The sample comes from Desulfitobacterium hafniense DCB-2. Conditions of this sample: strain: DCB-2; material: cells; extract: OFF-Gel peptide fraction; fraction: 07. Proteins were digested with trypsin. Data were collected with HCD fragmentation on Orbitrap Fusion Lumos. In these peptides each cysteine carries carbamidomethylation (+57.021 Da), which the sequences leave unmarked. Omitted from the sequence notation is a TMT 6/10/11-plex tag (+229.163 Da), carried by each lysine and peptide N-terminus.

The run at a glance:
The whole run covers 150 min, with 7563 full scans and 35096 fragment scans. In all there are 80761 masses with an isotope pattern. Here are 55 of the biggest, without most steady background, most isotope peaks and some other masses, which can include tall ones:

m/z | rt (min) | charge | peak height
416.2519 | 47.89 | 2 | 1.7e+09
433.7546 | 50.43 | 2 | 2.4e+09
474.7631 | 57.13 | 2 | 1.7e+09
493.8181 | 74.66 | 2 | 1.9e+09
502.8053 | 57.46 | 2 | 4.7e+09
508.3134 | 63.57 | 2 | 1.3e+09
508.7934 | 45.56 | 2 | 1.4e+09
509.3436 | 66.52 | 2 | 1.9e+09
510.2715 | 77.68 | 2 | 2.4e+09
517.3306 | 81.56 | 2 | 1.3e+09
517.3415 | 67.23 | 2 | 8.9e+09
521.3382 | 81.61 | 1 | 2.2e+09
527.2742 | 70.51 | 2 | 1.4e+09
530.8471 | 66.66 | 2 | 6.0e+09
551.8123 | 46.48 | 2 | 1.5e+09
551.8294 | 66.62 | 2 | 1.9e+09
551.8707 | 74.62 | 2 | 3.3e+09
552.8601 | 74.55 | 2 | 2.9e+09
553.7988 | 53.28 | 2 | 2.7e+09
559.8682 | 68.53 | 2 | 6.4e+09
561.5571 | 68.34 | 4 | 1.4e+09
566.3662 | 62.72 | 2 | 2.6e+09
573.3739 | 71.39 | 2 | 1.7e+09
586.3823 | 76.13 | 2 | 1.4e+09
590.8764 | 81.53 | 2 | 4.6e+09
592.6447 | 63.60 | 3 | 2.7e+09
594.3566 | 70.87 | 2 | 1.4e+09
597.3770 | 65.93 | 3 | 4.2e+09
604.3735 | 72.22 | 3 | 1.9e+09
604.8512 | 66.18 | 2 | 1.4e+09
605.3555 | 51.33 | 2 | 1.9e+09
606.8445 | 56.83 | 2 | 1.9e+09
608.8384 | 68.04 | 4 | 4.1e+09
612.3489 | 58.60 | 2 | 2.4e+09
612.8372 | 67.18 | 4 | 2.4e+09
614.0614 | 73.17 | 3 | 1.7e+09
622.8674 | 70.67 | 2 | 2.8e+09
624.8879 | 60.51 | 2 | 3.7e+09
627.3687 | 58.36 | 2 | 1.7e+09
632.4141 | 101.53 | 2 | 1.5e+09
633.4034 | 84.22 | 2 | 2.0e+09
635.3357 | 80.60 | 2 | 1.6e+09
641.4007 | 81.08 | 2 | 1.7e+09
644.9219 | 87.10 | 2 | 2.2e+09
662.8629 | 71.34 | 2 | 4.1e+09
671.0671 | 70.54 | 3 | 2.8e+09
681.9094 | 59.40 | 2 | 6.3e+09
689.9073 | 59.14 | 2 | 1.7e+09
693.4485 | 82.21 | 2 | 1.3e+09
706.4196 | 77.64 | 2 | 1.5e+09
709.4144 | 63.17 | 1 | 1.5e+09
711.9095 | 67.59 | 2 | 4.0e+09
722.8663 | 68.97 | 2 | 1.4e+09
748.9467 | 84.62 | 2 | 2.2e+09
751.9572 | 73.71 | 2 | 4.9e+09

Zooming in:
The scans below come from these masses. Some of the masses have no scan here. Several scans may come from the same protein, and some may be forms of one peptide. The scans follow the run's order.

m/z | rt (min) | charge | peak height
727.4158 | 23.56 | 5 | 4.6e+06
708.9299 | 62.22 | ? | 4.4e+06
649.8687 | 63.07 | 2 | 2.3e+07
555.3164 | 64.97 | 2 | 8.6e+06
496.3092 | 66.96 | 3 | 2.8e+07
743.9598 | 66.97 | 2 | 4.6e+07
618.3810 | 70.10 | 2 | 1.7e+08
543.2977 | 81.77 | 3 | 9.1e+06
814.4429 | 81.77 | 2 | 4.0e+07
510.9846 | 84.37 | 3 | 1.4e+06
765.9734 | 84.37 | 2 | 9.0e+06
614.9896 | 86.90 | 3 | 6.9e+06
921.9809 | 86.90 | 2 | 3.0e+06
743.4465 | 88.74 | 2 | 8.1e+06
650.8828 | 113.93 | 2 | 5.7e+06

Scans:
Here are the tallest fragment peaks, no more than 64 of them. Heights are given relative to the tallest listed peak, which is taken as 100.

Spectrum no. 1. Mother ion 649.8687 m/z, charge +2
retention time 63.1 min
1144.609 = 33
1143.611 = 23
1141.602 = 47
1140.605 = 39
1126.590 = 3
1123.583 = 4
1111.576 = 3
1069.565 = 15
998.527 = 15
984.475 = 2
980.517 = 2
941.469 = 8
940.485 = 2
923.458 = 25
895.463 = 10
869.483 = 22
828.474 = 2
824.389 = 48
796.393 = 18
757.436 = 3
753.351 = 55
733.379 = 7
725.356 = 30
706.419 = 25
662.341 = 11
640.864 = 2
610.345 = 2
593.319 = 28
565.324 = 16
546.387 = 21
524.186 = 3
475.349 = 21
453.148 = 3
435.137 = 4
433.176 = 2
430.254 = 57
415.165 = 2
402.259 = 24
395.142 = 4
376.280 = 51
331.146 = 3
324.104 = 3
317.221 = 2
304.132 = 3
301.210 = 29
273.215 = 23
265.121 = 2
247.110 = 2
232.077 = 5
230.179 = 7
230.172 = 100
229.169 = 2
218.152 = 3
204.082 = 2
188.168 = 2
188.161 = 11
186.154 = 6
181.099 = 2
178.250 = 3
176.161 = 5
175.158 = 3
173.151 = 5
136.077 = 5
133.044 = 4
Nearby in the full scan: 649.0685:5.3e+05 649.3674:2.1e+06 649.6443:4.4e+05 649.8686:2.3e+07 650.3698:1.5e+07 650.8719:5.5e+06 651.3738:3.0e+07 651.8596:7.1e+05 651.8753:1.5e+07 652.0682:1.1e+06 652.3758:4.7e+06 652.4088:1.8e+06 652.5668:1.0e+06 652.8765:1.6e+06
Plausible peptides:
1) AEYCAVK	99%
Explained peaks: y1 +K = 376.280 | y2 +V = 475.349 | y3 +A = 546.387 | y4 +C = 706.419 | y5 +Y = 869.483 | y6 +E = 998.527 | b1 +A = 301.210 | b2 +E = 430.254 | b3 +Y = 593.319 | b4 +C = 753.351 | b5 +A = 824.389 | b6 +V = 923.458 | y6-H2O = 980.517 | a1 = 273.215 | a2 = 402.259 | a3 = 565.324 | a4 = 725.356 | a5 = 796.393 | a6 = 895.463 | precursor-H2O++ = 640.864 | internal CA-CO = 204.082 | internal CA = 232.077 | internal YC = 324.104 | internal CAV = 331.146 | internal YCA = 395.142 | internal EYC-H2O = 435.137 | internal EYC = 453.148 | internal EYCA = 524.186 | imm C(cam) = 133.044 | imm Y = 136.077 | cleaved tag = 230.172

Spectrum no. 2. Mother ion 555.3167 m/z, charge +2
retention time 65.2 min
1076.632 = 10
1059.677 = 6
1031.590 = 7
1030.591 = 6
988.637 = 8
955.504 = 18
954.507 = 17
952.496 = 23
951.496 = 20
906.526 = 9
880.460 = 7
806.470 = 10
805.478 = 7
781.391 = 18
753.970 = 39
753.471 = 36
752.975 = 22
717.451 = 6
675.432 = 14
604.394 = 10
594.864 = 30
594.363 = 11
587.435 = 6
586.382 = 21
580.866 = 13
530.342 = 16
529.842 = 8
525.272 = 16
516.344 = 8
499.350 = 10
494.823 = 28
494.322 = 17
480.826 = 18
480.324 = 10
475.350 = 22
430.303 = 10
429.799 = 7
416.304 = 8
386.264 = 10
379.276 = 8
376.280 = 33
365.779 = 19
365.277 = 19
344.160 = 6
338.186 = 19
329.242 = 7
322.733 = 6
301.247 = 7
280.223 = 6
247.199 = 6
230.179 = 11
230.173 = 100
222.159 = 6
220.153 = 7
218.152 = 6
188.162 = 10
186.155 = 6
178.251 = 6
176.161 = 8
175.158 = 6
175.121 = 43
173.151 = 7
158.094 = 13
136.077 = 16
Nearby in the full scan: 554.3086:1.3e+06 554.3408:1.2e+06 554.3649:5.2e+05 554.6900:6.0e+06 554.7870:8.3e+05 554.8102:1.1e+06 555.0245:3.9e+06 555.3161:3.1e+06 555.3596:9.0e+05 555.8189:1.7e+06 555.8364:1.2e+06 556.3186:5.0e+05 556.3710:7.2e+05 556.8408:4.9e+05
Plausible peptides:
1) VGLSYGER	99%
Explained peaks: y1 +R = 175.121 | y7 = 781.391 | b1 +V = 329.242 | b2 +G = 386.264 | b3 +L = 499.350 | b4 +S = 586.382 | b6 +YG = 806.470 | y1-NH3 = 158.094 | y3-NH3 = 344.160 | a1 = 301.247 | imm Y = 136.077 | cleaved tag = 230.173

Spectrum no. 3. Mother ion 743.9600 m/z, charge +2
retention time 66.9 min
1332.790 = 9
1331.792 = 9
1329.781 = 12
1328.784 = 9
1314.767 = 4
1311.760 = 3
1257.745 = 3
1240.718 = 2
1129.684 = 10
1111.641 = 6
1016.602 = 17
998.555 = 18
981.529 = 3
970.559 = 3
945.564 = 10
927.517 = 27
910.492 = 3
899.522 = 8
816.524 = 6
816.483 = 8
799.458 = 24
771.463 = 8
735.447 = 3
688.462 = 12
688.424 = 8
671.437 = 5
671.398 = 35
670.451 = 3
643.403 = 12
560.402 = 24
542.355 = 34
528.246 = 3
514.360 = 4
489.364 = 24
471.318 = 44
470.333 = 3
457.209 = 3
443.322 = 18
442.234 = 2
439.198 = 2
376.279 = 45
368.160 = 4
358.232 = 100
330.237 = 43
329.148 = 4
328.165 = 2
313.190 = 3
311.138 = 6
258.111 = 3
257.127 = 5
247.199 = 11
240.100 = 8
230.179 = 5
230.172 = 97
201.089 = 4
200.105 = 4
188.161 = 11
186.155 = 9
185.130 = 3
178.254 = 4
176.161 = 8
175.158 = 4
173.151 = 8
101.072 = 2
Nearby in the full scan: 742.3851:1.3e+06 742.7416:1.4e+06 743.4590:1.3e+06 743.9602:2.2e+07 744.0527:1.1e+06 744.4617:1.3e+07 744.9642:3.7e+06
Plausible peptides:
1) QIAEQQALK	99%
Explained peaks: y1 +K = 376.279 | y2 +L = 489.364 | y3 +A = 560.402 | y4 +Q = 688.462 | y5 +Q = 816.524 | y6 +E = 945.564 | y7 +A = 1016.602 | y8 +I = 1129.684 | b1 +Q = 358.232 | b2 +I = 471.318 | b3 +A = 542.355 | b4 +E = 671.398 | b5 +Q = 799.458 | b6 +Q = 927.517 | b7 +A = 998.555 | b8 +L = 1111.641 | y4-H2O = 670.451 | y4-NH3 = 671.437 | b6-NH3 = 910.492 | b7-NH3 = 981.529 | a1 = 330.237 | a2 = 443.322 | a3 = 514.360 | a4 = 643.403 | a5 = 771.463 | a6 = 899.522 | a7 = 970.559 | precursor-NH3++ = 735.447 | internal IA = 185.130 | internal QA = 200.105 | internal AE = 201.089 | internal EQ-H2O = 240.100 | internal QQ = 257.127 | internal EQ = 258.111 | internal AEQ-H2O = 311.138 | internal QAL = 313.190 | internal QQA = 328.165 | internal AEQ = 329.148 | internal IAEQ = 442.234 | internal AEQQ = 457.209 | imm Q = 101.072 | cleaved tag = 230.172

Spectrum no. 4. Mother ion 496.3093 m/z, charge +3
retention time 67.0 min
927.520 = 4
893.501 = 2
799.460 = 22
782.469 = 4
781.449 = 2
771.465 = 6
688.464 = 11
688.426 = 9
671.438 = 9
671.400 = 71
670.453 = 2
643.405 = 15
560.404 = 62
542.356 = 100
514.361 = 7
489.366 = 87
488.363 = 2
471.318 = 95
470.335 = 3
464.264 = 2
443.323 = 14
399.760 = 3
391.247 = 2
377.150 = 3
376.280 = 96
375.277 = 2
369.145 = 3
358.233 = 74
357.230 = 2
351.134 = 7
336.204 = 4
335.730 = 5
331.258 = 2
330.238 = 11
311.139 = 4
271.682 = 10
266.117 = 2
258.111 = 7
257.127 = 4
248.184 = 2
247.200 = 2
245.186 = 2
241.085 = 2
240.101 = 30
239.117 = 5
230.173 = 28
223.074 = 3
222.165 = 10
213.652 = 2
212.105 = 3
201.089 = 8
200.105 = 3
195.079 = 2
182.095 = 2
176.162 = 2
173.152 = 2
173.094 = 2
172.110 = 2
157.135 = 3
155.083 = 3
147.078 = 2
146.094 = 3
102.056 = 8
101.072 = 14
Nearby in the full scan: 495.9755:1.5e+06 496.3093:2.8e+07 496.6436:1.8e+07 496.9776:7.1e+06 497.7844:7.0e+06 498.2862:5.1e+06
The same neutral mass as scan 3, in a different charge state and at about the same time. The peaks in common include that scan's b3, b4, b5, b6, y1, y2, y3 and y4.
Plausible peptides:
1) QIAEQQALK	99%
Explained peaks: y1 +K = 376.280 | y2 +L = 489.366 | y2++ = 245.186 | y3 +A = 560.404 | y4 +Q = 688.464 | b1 +Q = 358.233 | b2 +I = 471.318 | b3 +A = 542.356 | b4 +E = 671.400 | b5 +Q = 799.460 | b6 +Q = 927.520 | y4-H2O = 670.453 | y4-NH3 = 671.438 | b5-H2O = 781.449 | a1 = 330.238 | a2 = 443.323 | a3 = 514.361 | a4 = 643.405 | a5 = 771.465 | internal QA-CO = 172.110 | internal AE-CO = 173.094 | internal QA = 200.105 | internal AE = 201.089 | internal EQ-H2O = 240.101 | internal QQ = 257.127 | internal EQ = 258.111 | imm Q = 101.072 | imm E = 102.056 | cleaved tag = 230.173

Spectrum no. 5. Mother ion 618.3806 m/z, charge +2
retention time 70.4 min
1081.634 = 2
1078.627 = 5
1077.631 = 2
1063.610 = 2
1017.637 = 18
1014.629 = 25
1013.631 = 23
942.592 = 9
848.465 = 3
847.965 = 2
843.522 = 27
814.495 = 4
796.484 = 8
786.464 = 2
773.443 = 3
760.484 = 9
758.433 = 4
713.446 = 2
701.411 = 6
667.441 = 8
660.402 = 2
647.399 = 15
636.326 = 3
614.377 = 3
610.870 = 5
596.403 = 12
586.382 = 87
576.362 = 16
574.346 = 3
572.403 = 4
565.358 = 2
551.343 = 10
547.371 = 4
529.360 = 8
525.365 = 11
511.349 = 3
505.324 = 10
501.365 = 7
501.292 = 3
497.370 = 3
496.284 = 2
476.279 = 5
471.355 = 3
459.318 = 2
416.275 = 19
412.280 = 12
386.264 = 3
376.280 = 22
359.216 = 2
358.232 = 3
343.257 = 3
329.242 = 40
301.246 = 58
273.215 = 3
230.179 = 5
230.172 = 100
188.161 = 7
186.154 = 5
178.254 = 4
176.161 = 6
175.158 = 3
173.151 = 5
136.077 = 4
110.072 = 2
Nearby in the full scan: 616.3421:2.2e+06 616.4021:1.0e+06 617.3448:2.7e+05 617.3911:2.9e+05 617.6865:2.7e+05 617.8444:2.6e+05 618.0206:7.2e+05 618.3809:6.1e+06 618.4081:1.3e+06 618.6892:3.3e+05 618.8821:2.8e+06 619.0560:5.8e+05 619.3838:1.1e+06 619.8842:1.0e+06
Plausible peptides:
1) VM(ox)LAAEK	99%
Explained peaks: y1 +K = 376.280 | y2 +E = 505.324 | y3 +A = 576.362 | y4 +A = 647.399 | y5 +L = 760.484 | b1 +V = 329.242 | b2 +M(ox) = 476.279 | b4 +LA = 660.402 | y6-CH4SO = 843.522 | b2-CH4SO = 412.280 | b3-CH4SO = 525.365 | b4-CH4SO = 596.403 | b5-CH4SO = 667.441 | b6-CH4SO = 796.484 | a1 = 301.246 | precursor-CH4SO++ = 586.382 | cleaved tag = 230.172

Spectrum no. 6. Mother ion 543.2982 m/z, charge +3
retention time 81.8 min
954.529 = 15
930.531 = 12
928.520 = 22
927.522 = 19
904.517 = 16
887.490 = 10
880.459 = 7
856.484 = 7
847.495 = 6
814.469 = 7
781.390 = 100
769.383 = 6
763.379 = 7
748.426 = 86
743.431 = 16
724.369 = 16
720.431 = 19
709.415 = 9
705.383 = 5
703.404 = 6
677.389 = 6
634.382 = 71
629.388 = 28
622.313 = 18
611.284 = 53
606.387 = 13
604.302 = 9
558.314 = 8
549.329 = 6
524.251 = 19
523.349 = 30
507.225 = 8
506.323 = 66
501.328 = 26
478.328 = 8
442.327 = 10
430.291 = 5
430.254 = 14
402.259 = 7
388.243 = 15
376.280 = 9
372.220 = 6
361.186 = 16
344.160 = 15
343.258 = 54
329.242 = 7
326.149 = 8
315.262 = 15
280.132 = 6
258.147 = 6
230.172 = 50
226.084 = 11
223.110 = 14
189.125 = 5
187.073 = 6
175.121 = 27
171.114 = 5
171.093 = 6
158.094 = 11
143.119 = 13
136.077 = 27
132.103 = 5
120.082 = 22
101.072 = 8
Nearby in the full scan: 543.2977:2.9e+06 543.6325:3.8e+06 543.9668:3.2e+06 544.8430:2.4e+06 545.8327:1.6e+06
Relative to scan 2, the neutral mass is about 518.25 Da heavier. The peaks in common include scan 2's y1 and y7. Shifted by that mass: scan 2's b1 to 847.495 (b5 here), b2 to 904.517 (b6 here).
Plausible peptides:
1) LYQNVGLSYGER	99%
Explained peaks: y1 +R = 175.121 | y3 +GE = 361.186 | y4 +Y = 524.251 | y5 +S = 611.284 | y6 +L = 724.369 | y7 +G = 781.390 | y8 +V = 880.459 | b1 +L = 343.258 | b2 +Y = 506.323 | b3 +Q = 634.382 | b4 +N = 748.426 | b5 +V = 847.495 | b6 +G = 904.517 | y1-NH3 = 158.094 | y3-NH3 = 344.160 | y4-NH3 = 507.225 | y7-H2O = 763.379 | b6-NH3 = 887.490 | a1 = 315.262 | a2 = 478.328 | a3 = 606.387 | a4 = 720.431 | internal GL-CO = 143.119 | internal GL = 171.114 | internal GE = 187.073 | internal GLS = 258.147 | imm Q = 101.072 | imm Y = 136.077 | cleaved tag = 230.172

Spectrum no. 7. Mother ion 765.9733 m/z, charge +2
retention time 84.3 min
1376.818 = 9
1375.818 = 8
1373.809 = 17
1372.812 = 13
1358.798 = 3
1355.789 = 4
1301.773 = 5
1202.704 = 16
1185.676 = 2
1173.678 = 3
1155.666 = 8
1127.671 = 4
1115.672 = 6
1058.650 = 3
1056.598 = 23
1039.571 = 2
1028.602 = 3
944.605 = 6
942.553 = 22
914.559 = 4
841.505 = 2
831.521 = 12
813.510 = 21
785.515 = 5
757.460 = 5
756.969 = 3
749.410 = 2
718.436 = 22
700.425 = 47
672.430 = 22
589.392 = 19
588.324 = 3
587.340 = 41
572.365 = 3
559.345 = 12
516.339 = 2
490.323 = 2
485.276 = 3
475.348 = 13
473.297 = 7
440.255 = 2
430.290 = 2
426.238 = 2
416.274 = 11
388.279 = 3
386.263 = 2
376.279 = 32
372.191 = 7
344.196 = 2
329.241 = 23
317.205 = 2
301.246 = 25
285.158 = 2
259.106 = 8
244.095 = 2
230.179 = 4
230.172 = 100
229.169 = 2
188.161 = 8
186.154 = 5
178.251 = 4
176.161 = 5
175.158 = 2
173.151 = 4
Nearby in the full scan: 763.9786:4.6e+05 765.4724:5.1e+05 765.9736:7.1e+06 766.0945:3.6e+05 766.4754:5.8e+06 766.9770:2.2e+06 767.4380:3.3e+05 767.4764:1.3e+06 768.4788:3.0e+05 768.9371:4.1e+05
Plausible peptides:
1) VSGNLIENVK	99%
Explained peaks: y1 +K = 376.279 | y2 +V = 475.348 | y3 +N = 589.392 | y4 +E = 718.436 | y5 +I = 831.521 | y6 +L = 944.605 | y7 +N = 1058.650 | y8 +G = 1115.672 | y9 +S = 1202.704 | b1 +V = 329.241 | b2 +S = 416.274 | b3 +G = 473.297 | b4 +N = 587.340 | b5 +L = 700.425 | b6 +I = 813.510 | b7 +E = 942.553 | b8 +N = 1056.598 | b9 +V = 1155.666 | y3-NH3 = 572.365 | y9-NH3 = 1185.676 | b8-NH3 = 1039.571 | a1 = 301.246 | a2 = 388.279 | a4 = 559.345 | a5 = 672.430 | a6 = 785.515 | a7 = 914.559 | a8 = 1028.602 | a9 = 1127.671 | precursor-H2O++ = 756.969 | precursor-NH3++ = 757.460 | internal EN = 244.095 | internal SGN = 259.106 | internal GNL = 285.158 | internal SGNL = 372.191 | cleaved tag = 230.172

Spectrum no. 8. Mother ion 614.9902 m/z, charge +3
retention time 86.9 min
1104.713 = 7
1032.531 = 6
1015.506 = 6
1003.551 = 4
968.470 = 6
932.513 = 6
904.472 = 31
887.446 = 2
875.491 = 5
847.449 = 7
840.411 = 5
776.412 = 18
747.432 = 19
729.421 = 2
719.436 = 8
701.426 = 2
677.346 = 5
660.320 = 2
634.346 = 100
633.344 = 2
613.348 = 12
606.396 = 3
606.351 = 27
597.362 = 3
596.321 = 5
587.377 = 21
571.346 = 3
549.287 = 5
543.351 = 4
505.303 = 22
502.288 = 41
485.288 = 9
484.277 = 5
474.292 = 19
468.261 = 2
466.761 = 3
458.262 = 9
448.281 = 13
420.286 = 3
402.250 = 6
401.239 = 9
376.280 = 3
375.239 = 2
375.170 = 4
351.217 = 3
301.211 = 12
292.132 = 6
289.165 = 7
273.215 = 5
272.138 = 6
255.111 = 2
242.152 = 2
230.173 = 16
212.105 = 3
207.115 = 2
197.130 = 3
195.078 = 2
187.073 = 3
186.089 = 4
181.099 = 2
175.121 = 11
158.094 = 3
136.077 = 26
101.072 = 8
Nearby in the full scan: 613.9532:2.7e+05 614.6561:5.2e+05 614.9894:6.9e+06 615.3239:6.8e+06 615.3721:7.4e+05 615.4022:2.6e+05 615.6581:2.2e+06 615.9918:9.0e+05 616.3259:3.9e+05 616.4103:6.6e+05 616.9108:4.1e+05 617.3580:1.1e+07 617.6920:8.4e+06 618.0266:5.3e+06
Plausible peptides:
1) AFGEIQGAYQM(ox)INR	99%
Explained peaks: y1 +R = 175.121 | y2 +N = 289.165 | y3 +I = 402.250 | y4 +M(ox) = 549.287 | y5 +Q = 677.346 | y6 +Y = 840.411 | y8 +GA = 968.470 | b1 +A = 301.211 | b2 +F = 448.281 | b3 +G = 505.303 | b4 +E = 634.346 | b5 +I = 747.432 | b6 +Q = 875.491 | b7 +G = 932.513 | b8 +A = 1003.551 | y1-NH3 = 158.094 | y2-NH3 = 272.138 | y4-CH4SO = 485.288 | y5-CH4SO = 613.348 | y5-NH3 = 660.320 | y6-CH4SO = 776.412 | y7-CH4SO = 847.449 | y8-CH4SO = 904.472 | y9-CH4SO = 1032.531 | b5-H2O = 729.421 | a1 = 273.215 | a2 = 420.286 | a4 = 606.351 | a5 = 719.436 | internal QG = 186.089 | internal GE = 187.073 | internal IQ = 242.152 | internal YQ = 292.132 | internal M(ox)IN = 375.170 | imm Q = 101.072 | imm Y = 136.077 | cleaved tag = 230.173

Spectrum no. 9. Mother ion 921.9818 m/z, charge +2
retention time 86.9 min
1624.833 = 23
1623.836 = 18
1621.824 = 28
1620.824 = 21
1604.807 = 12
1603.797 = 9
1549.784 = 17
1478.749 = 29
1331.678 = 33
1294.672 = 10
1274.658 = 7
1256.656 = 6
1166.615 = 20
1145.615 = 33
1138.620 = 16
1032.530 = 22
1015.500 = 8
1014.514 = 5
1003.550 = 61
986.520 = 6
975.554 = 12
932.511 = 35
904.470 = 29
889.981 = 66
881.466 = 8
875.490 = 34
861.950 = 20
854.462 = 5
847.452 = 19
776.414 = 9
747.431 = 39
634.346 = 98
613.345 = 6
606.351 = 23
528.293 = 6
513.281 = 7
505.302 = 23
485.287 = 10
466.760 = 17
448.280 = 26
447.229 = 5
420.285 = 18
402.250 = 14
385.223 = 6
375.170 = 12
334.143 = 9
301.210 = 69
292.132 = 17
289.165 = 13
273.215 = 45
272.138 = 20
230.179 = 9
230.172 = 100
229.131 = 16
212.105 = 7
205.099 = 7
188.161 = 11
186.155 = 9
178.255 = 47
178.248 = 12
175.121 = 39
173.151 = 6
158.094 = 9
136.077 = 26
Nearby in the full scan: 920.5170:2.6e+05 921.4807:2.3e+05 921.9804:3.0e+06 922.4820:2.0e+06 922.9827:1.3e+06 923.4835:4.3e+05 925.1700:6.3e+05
The same neutral mass as scan 8, at another charge and at about the same time. The peaks in common include that scan's b4, b5, b6, b7, b8, y1, y2 and y3.
Plausible peptides:
1) AFGEIQGAYQM(ox)INR	99%
Explained peaks: y1 +R = 175.121 | y2 +N = 289.165 | y3 +I = 402.250 | b1 +A = 301.210 | b2 +F = 448.280 | b3 +G = 505.302 | b4 +E = 634.346 | b5 +I = 747.431 | b6 +Q = 875.490 | b7 +G = 932.511 | b8 +A = 1003.550 | b9 +Y = 1166.615 | b10 +Q = 1294.672 | y1-NH3 = 158.094 | y2-NH3 = 272.138 | y3-NH3 = 385.223 | y4-CH4SO = 485.287 | y5-CH4SO = 613.345 | y6-CH4SO = 776.414 | y7-CH4SO = 847.452 | y8-CH4SO = 904.470 | y9-CH4SO = 1032.530 | y10-CH4SO = 1145.615 | y11-CH4SO = 1274.658 | y12-CH4SO = 1331.678 | y13-CH4SO = 1478.749 | b8-NH3 = 986.520 | a1 = 273.215 | a2 = 420.285 | a4 = 606.351 | a8 = 975.554 | a9 = 1138.620 | precursor-CH4SO++ = 889.981 | internal FG = 205.099 | internal YQ = 292.132 | internal FGE = 334.143 | internal M(ox)IN = 375.170 | internal FGEI = 447.229 | imm Y = 136.077 | cleaved tag = 230.172

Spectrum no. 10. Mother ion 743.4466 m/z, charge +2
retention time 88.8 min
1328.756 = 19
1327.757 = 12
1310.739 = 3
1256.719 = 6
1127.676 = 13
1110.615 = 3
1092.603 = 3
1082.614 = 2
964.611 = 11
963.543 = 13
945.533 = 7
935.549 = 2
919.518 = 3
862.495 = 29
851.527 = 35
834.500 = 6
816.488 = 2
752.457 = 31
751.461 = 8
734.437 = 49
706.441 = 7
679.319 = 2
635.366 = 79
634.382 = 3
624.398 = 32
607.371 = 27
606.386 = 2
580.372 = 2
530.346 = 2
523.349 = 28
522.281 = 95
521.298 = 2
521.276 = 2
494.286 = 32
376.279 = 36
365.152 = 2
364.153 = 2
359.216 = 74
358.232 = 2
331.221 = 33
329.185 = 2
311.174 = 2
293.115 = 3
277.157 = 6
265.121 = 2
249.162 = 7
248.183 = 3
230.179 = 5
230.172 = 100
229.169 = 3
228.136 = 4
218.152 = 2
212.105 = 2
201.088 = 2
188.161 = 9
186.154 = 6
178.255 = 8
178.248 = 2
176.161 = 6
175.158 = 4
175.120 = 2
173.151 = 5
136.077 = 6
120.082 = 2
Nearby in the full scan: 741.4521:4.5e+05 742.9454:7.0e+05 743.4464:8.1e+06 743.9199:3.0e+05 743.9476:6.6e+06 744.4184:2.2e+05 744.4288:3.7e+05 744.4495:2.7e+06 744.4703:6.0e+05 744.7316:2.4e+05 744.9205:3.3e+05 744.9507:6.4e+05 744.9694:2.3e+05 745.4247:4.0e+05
Plausible peptides:
1) EYIVQTFK	99%
Explained peaks: y1 +K = 376.279 | y2 +F = 523.349 | y3 +T = 624.398 | y4 +Q = 752.457 | y5 +V = 851.527 | y6 +I = 964.611 | y7 +Y = 1127.676 | b1 +E = 359.216 | b2 +Y = 522.281 | b3 +I = 635.366 | b4 +V = 734.437 | b5 +Q = 862.495 | b6 +T = 963.543 | b7 +F = 1110.615 | y3-H2O = 606.386 | y5-NH3 = 834.500 | b6-H2O = 945.533 | b7-H2O = 1092.603 | a1 = 331.221 | a2 = 494.286 | a3 = 607.371 | a4 = 706.441 | a6 = 935.549 | a7 = 1082.614 | internal VQ = 228.136 | internal YI-CO = 249.162 | internal YI = 277.157 | internal VQT-H2O = 311.174 | internal VQT = 329.185 | imm F = 120.082 | imm Y = 136.077 | cleaved tag = 230.172

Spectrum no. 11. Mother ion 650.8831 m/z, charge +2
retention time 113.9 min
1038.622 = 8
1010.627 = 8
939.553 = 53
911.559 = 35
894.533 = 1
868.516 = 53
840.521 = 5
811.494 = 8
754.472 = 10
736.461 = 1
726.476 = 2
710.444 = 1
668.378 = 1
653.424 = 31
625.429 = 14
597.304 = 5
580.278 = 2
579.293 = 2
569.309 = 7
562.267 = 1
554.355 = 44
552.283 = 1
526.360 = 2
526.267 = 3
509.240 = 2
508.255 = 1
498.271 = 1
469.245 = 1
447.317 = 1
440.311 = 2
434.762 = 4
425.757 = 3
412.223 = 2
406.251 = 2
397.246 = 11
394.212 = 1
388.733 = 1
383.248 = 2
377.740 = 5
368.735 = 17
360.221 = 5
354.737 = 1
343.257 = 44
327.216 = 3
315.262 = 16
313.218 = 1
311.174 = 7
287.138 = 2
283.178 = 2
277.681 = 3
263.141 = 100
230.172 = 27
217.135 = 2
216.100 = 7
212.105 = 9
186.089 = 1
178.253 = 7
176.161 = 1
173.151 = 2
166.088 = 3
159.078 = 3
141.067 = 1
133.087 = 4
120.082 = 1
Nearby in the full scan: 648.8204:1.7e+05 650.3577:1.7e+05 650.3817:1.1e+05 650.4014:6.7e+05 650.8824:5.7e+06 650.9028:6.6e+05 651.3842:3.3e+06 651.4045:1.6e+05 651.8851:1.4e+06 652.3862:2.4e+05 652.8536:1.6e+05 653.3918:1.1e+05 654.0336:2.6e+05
Plausible peptides:
1) LPNVTGGAVPF	99%
Explained peaks: y1 +F = 166.088 | y2 +P = 263.141 | b1 +L = 343.257 | b2 +P = 440.311 | b3 +N = 554.355 | b4 +V = 653.424 | b5 +T = 754.472 | b6 +G = 811.494 | b7 +G = 868.516 | b8 +A = 939.553 | b9 +V = 1038.622 | b5-H2O = 736.461 | a1 = 315.262 | a3 = 526.360 | a4 = 625.429 | a5 = 726.476 | a7 = 840.521 | a8 = 911.559 | a9 = 1010.627 | internal TG-H2O = 141.067 | internal TG = 159.078 | internal GGA = 186.089 | internal PN = 212.105 | internal TGG = 216.100 | internal TGGA = 287.138 | internal PNV = 311.174 | internal PNVT = 412.223 | internal PNVTG = 469.245 | internal PNVTGG = 526.267 | imm F = 120.082 | cleaved tag = 230.172

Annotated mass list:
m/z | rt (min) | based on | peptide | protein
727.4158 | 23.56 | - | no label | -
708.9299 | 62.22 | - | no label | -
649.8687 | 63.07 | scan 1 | AEYCAVK | Phosphatidylglycerol lysyltransferase C-terminal domain-containing protein (B8FTH7)
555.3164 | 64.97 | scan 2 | VGLSYGER | Band 7 protein (B8FWZ2)
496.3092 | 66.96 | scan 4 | QIAEQQALK | Band 7 protein (B8FWZ2)
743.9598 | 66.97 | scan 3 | QIAEQQALK | Band 7 protein (B8FWZ2)
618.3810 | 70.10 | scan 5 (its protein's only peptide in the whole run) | VM(ox)LAAEK | Transcriptional regulator, BadM/Rrf2 family (B8FWZ5) (rests on one peptide)
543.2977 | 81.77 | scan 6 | LYQNVGLSYGER | Band 7 protein (B8FWZ2)
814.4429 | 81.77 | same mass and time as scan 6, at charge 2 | LYQNVGLSYGER | Band 7 protein (B8FWZ2)
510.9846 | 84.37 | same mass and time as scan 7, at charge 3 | VSGNLIENVK | ABC transporter related (B8FVR6)
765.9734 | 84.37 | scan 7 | VSGNLIENVK | ABC transporter related (B8FVR6)
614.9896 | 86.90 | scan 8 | AFGEIQGAYQM(ox)INR | Phosphatidylglycerol lysyltransferase C-terminal domain-containing protein (B8FTH7)
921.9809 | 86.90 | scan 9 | AFGEIQGAYQM(ox)INR | Phosphatidylglycerol lysyltransferase C-terminal domain-containing protein (B8FTH7)
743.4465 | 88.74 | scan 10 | EYIVQTFK | ABC transporter related (B8FVR6)
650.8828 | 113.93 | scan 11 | LPNVTGGAVPF | Band 7 protein (B8FWZ2)

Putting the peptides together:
- Scans 1, 8 and 9: 2 peptides of Phosphatidylglycerol lysyltransferase C-terminal domain-containing protein (Dhaf_2382, B8FTH7). These scans cover residues 188-194 and 237-250 of its 299 residues.
- Scans 2, 3, 4, 6 and 11: 4 peptides of Band 7 protein (Dhaf_0815, B8FWZ2). These scans cover residues 115-126, 196-204 and 261-271 of its 278 residues.
- Scans 7 and 10: 2 peptides of ABC transporter related (Dhaf_4465, B8FVR6). These scans cover residues 29-36 and 363-372 of its 649 residues.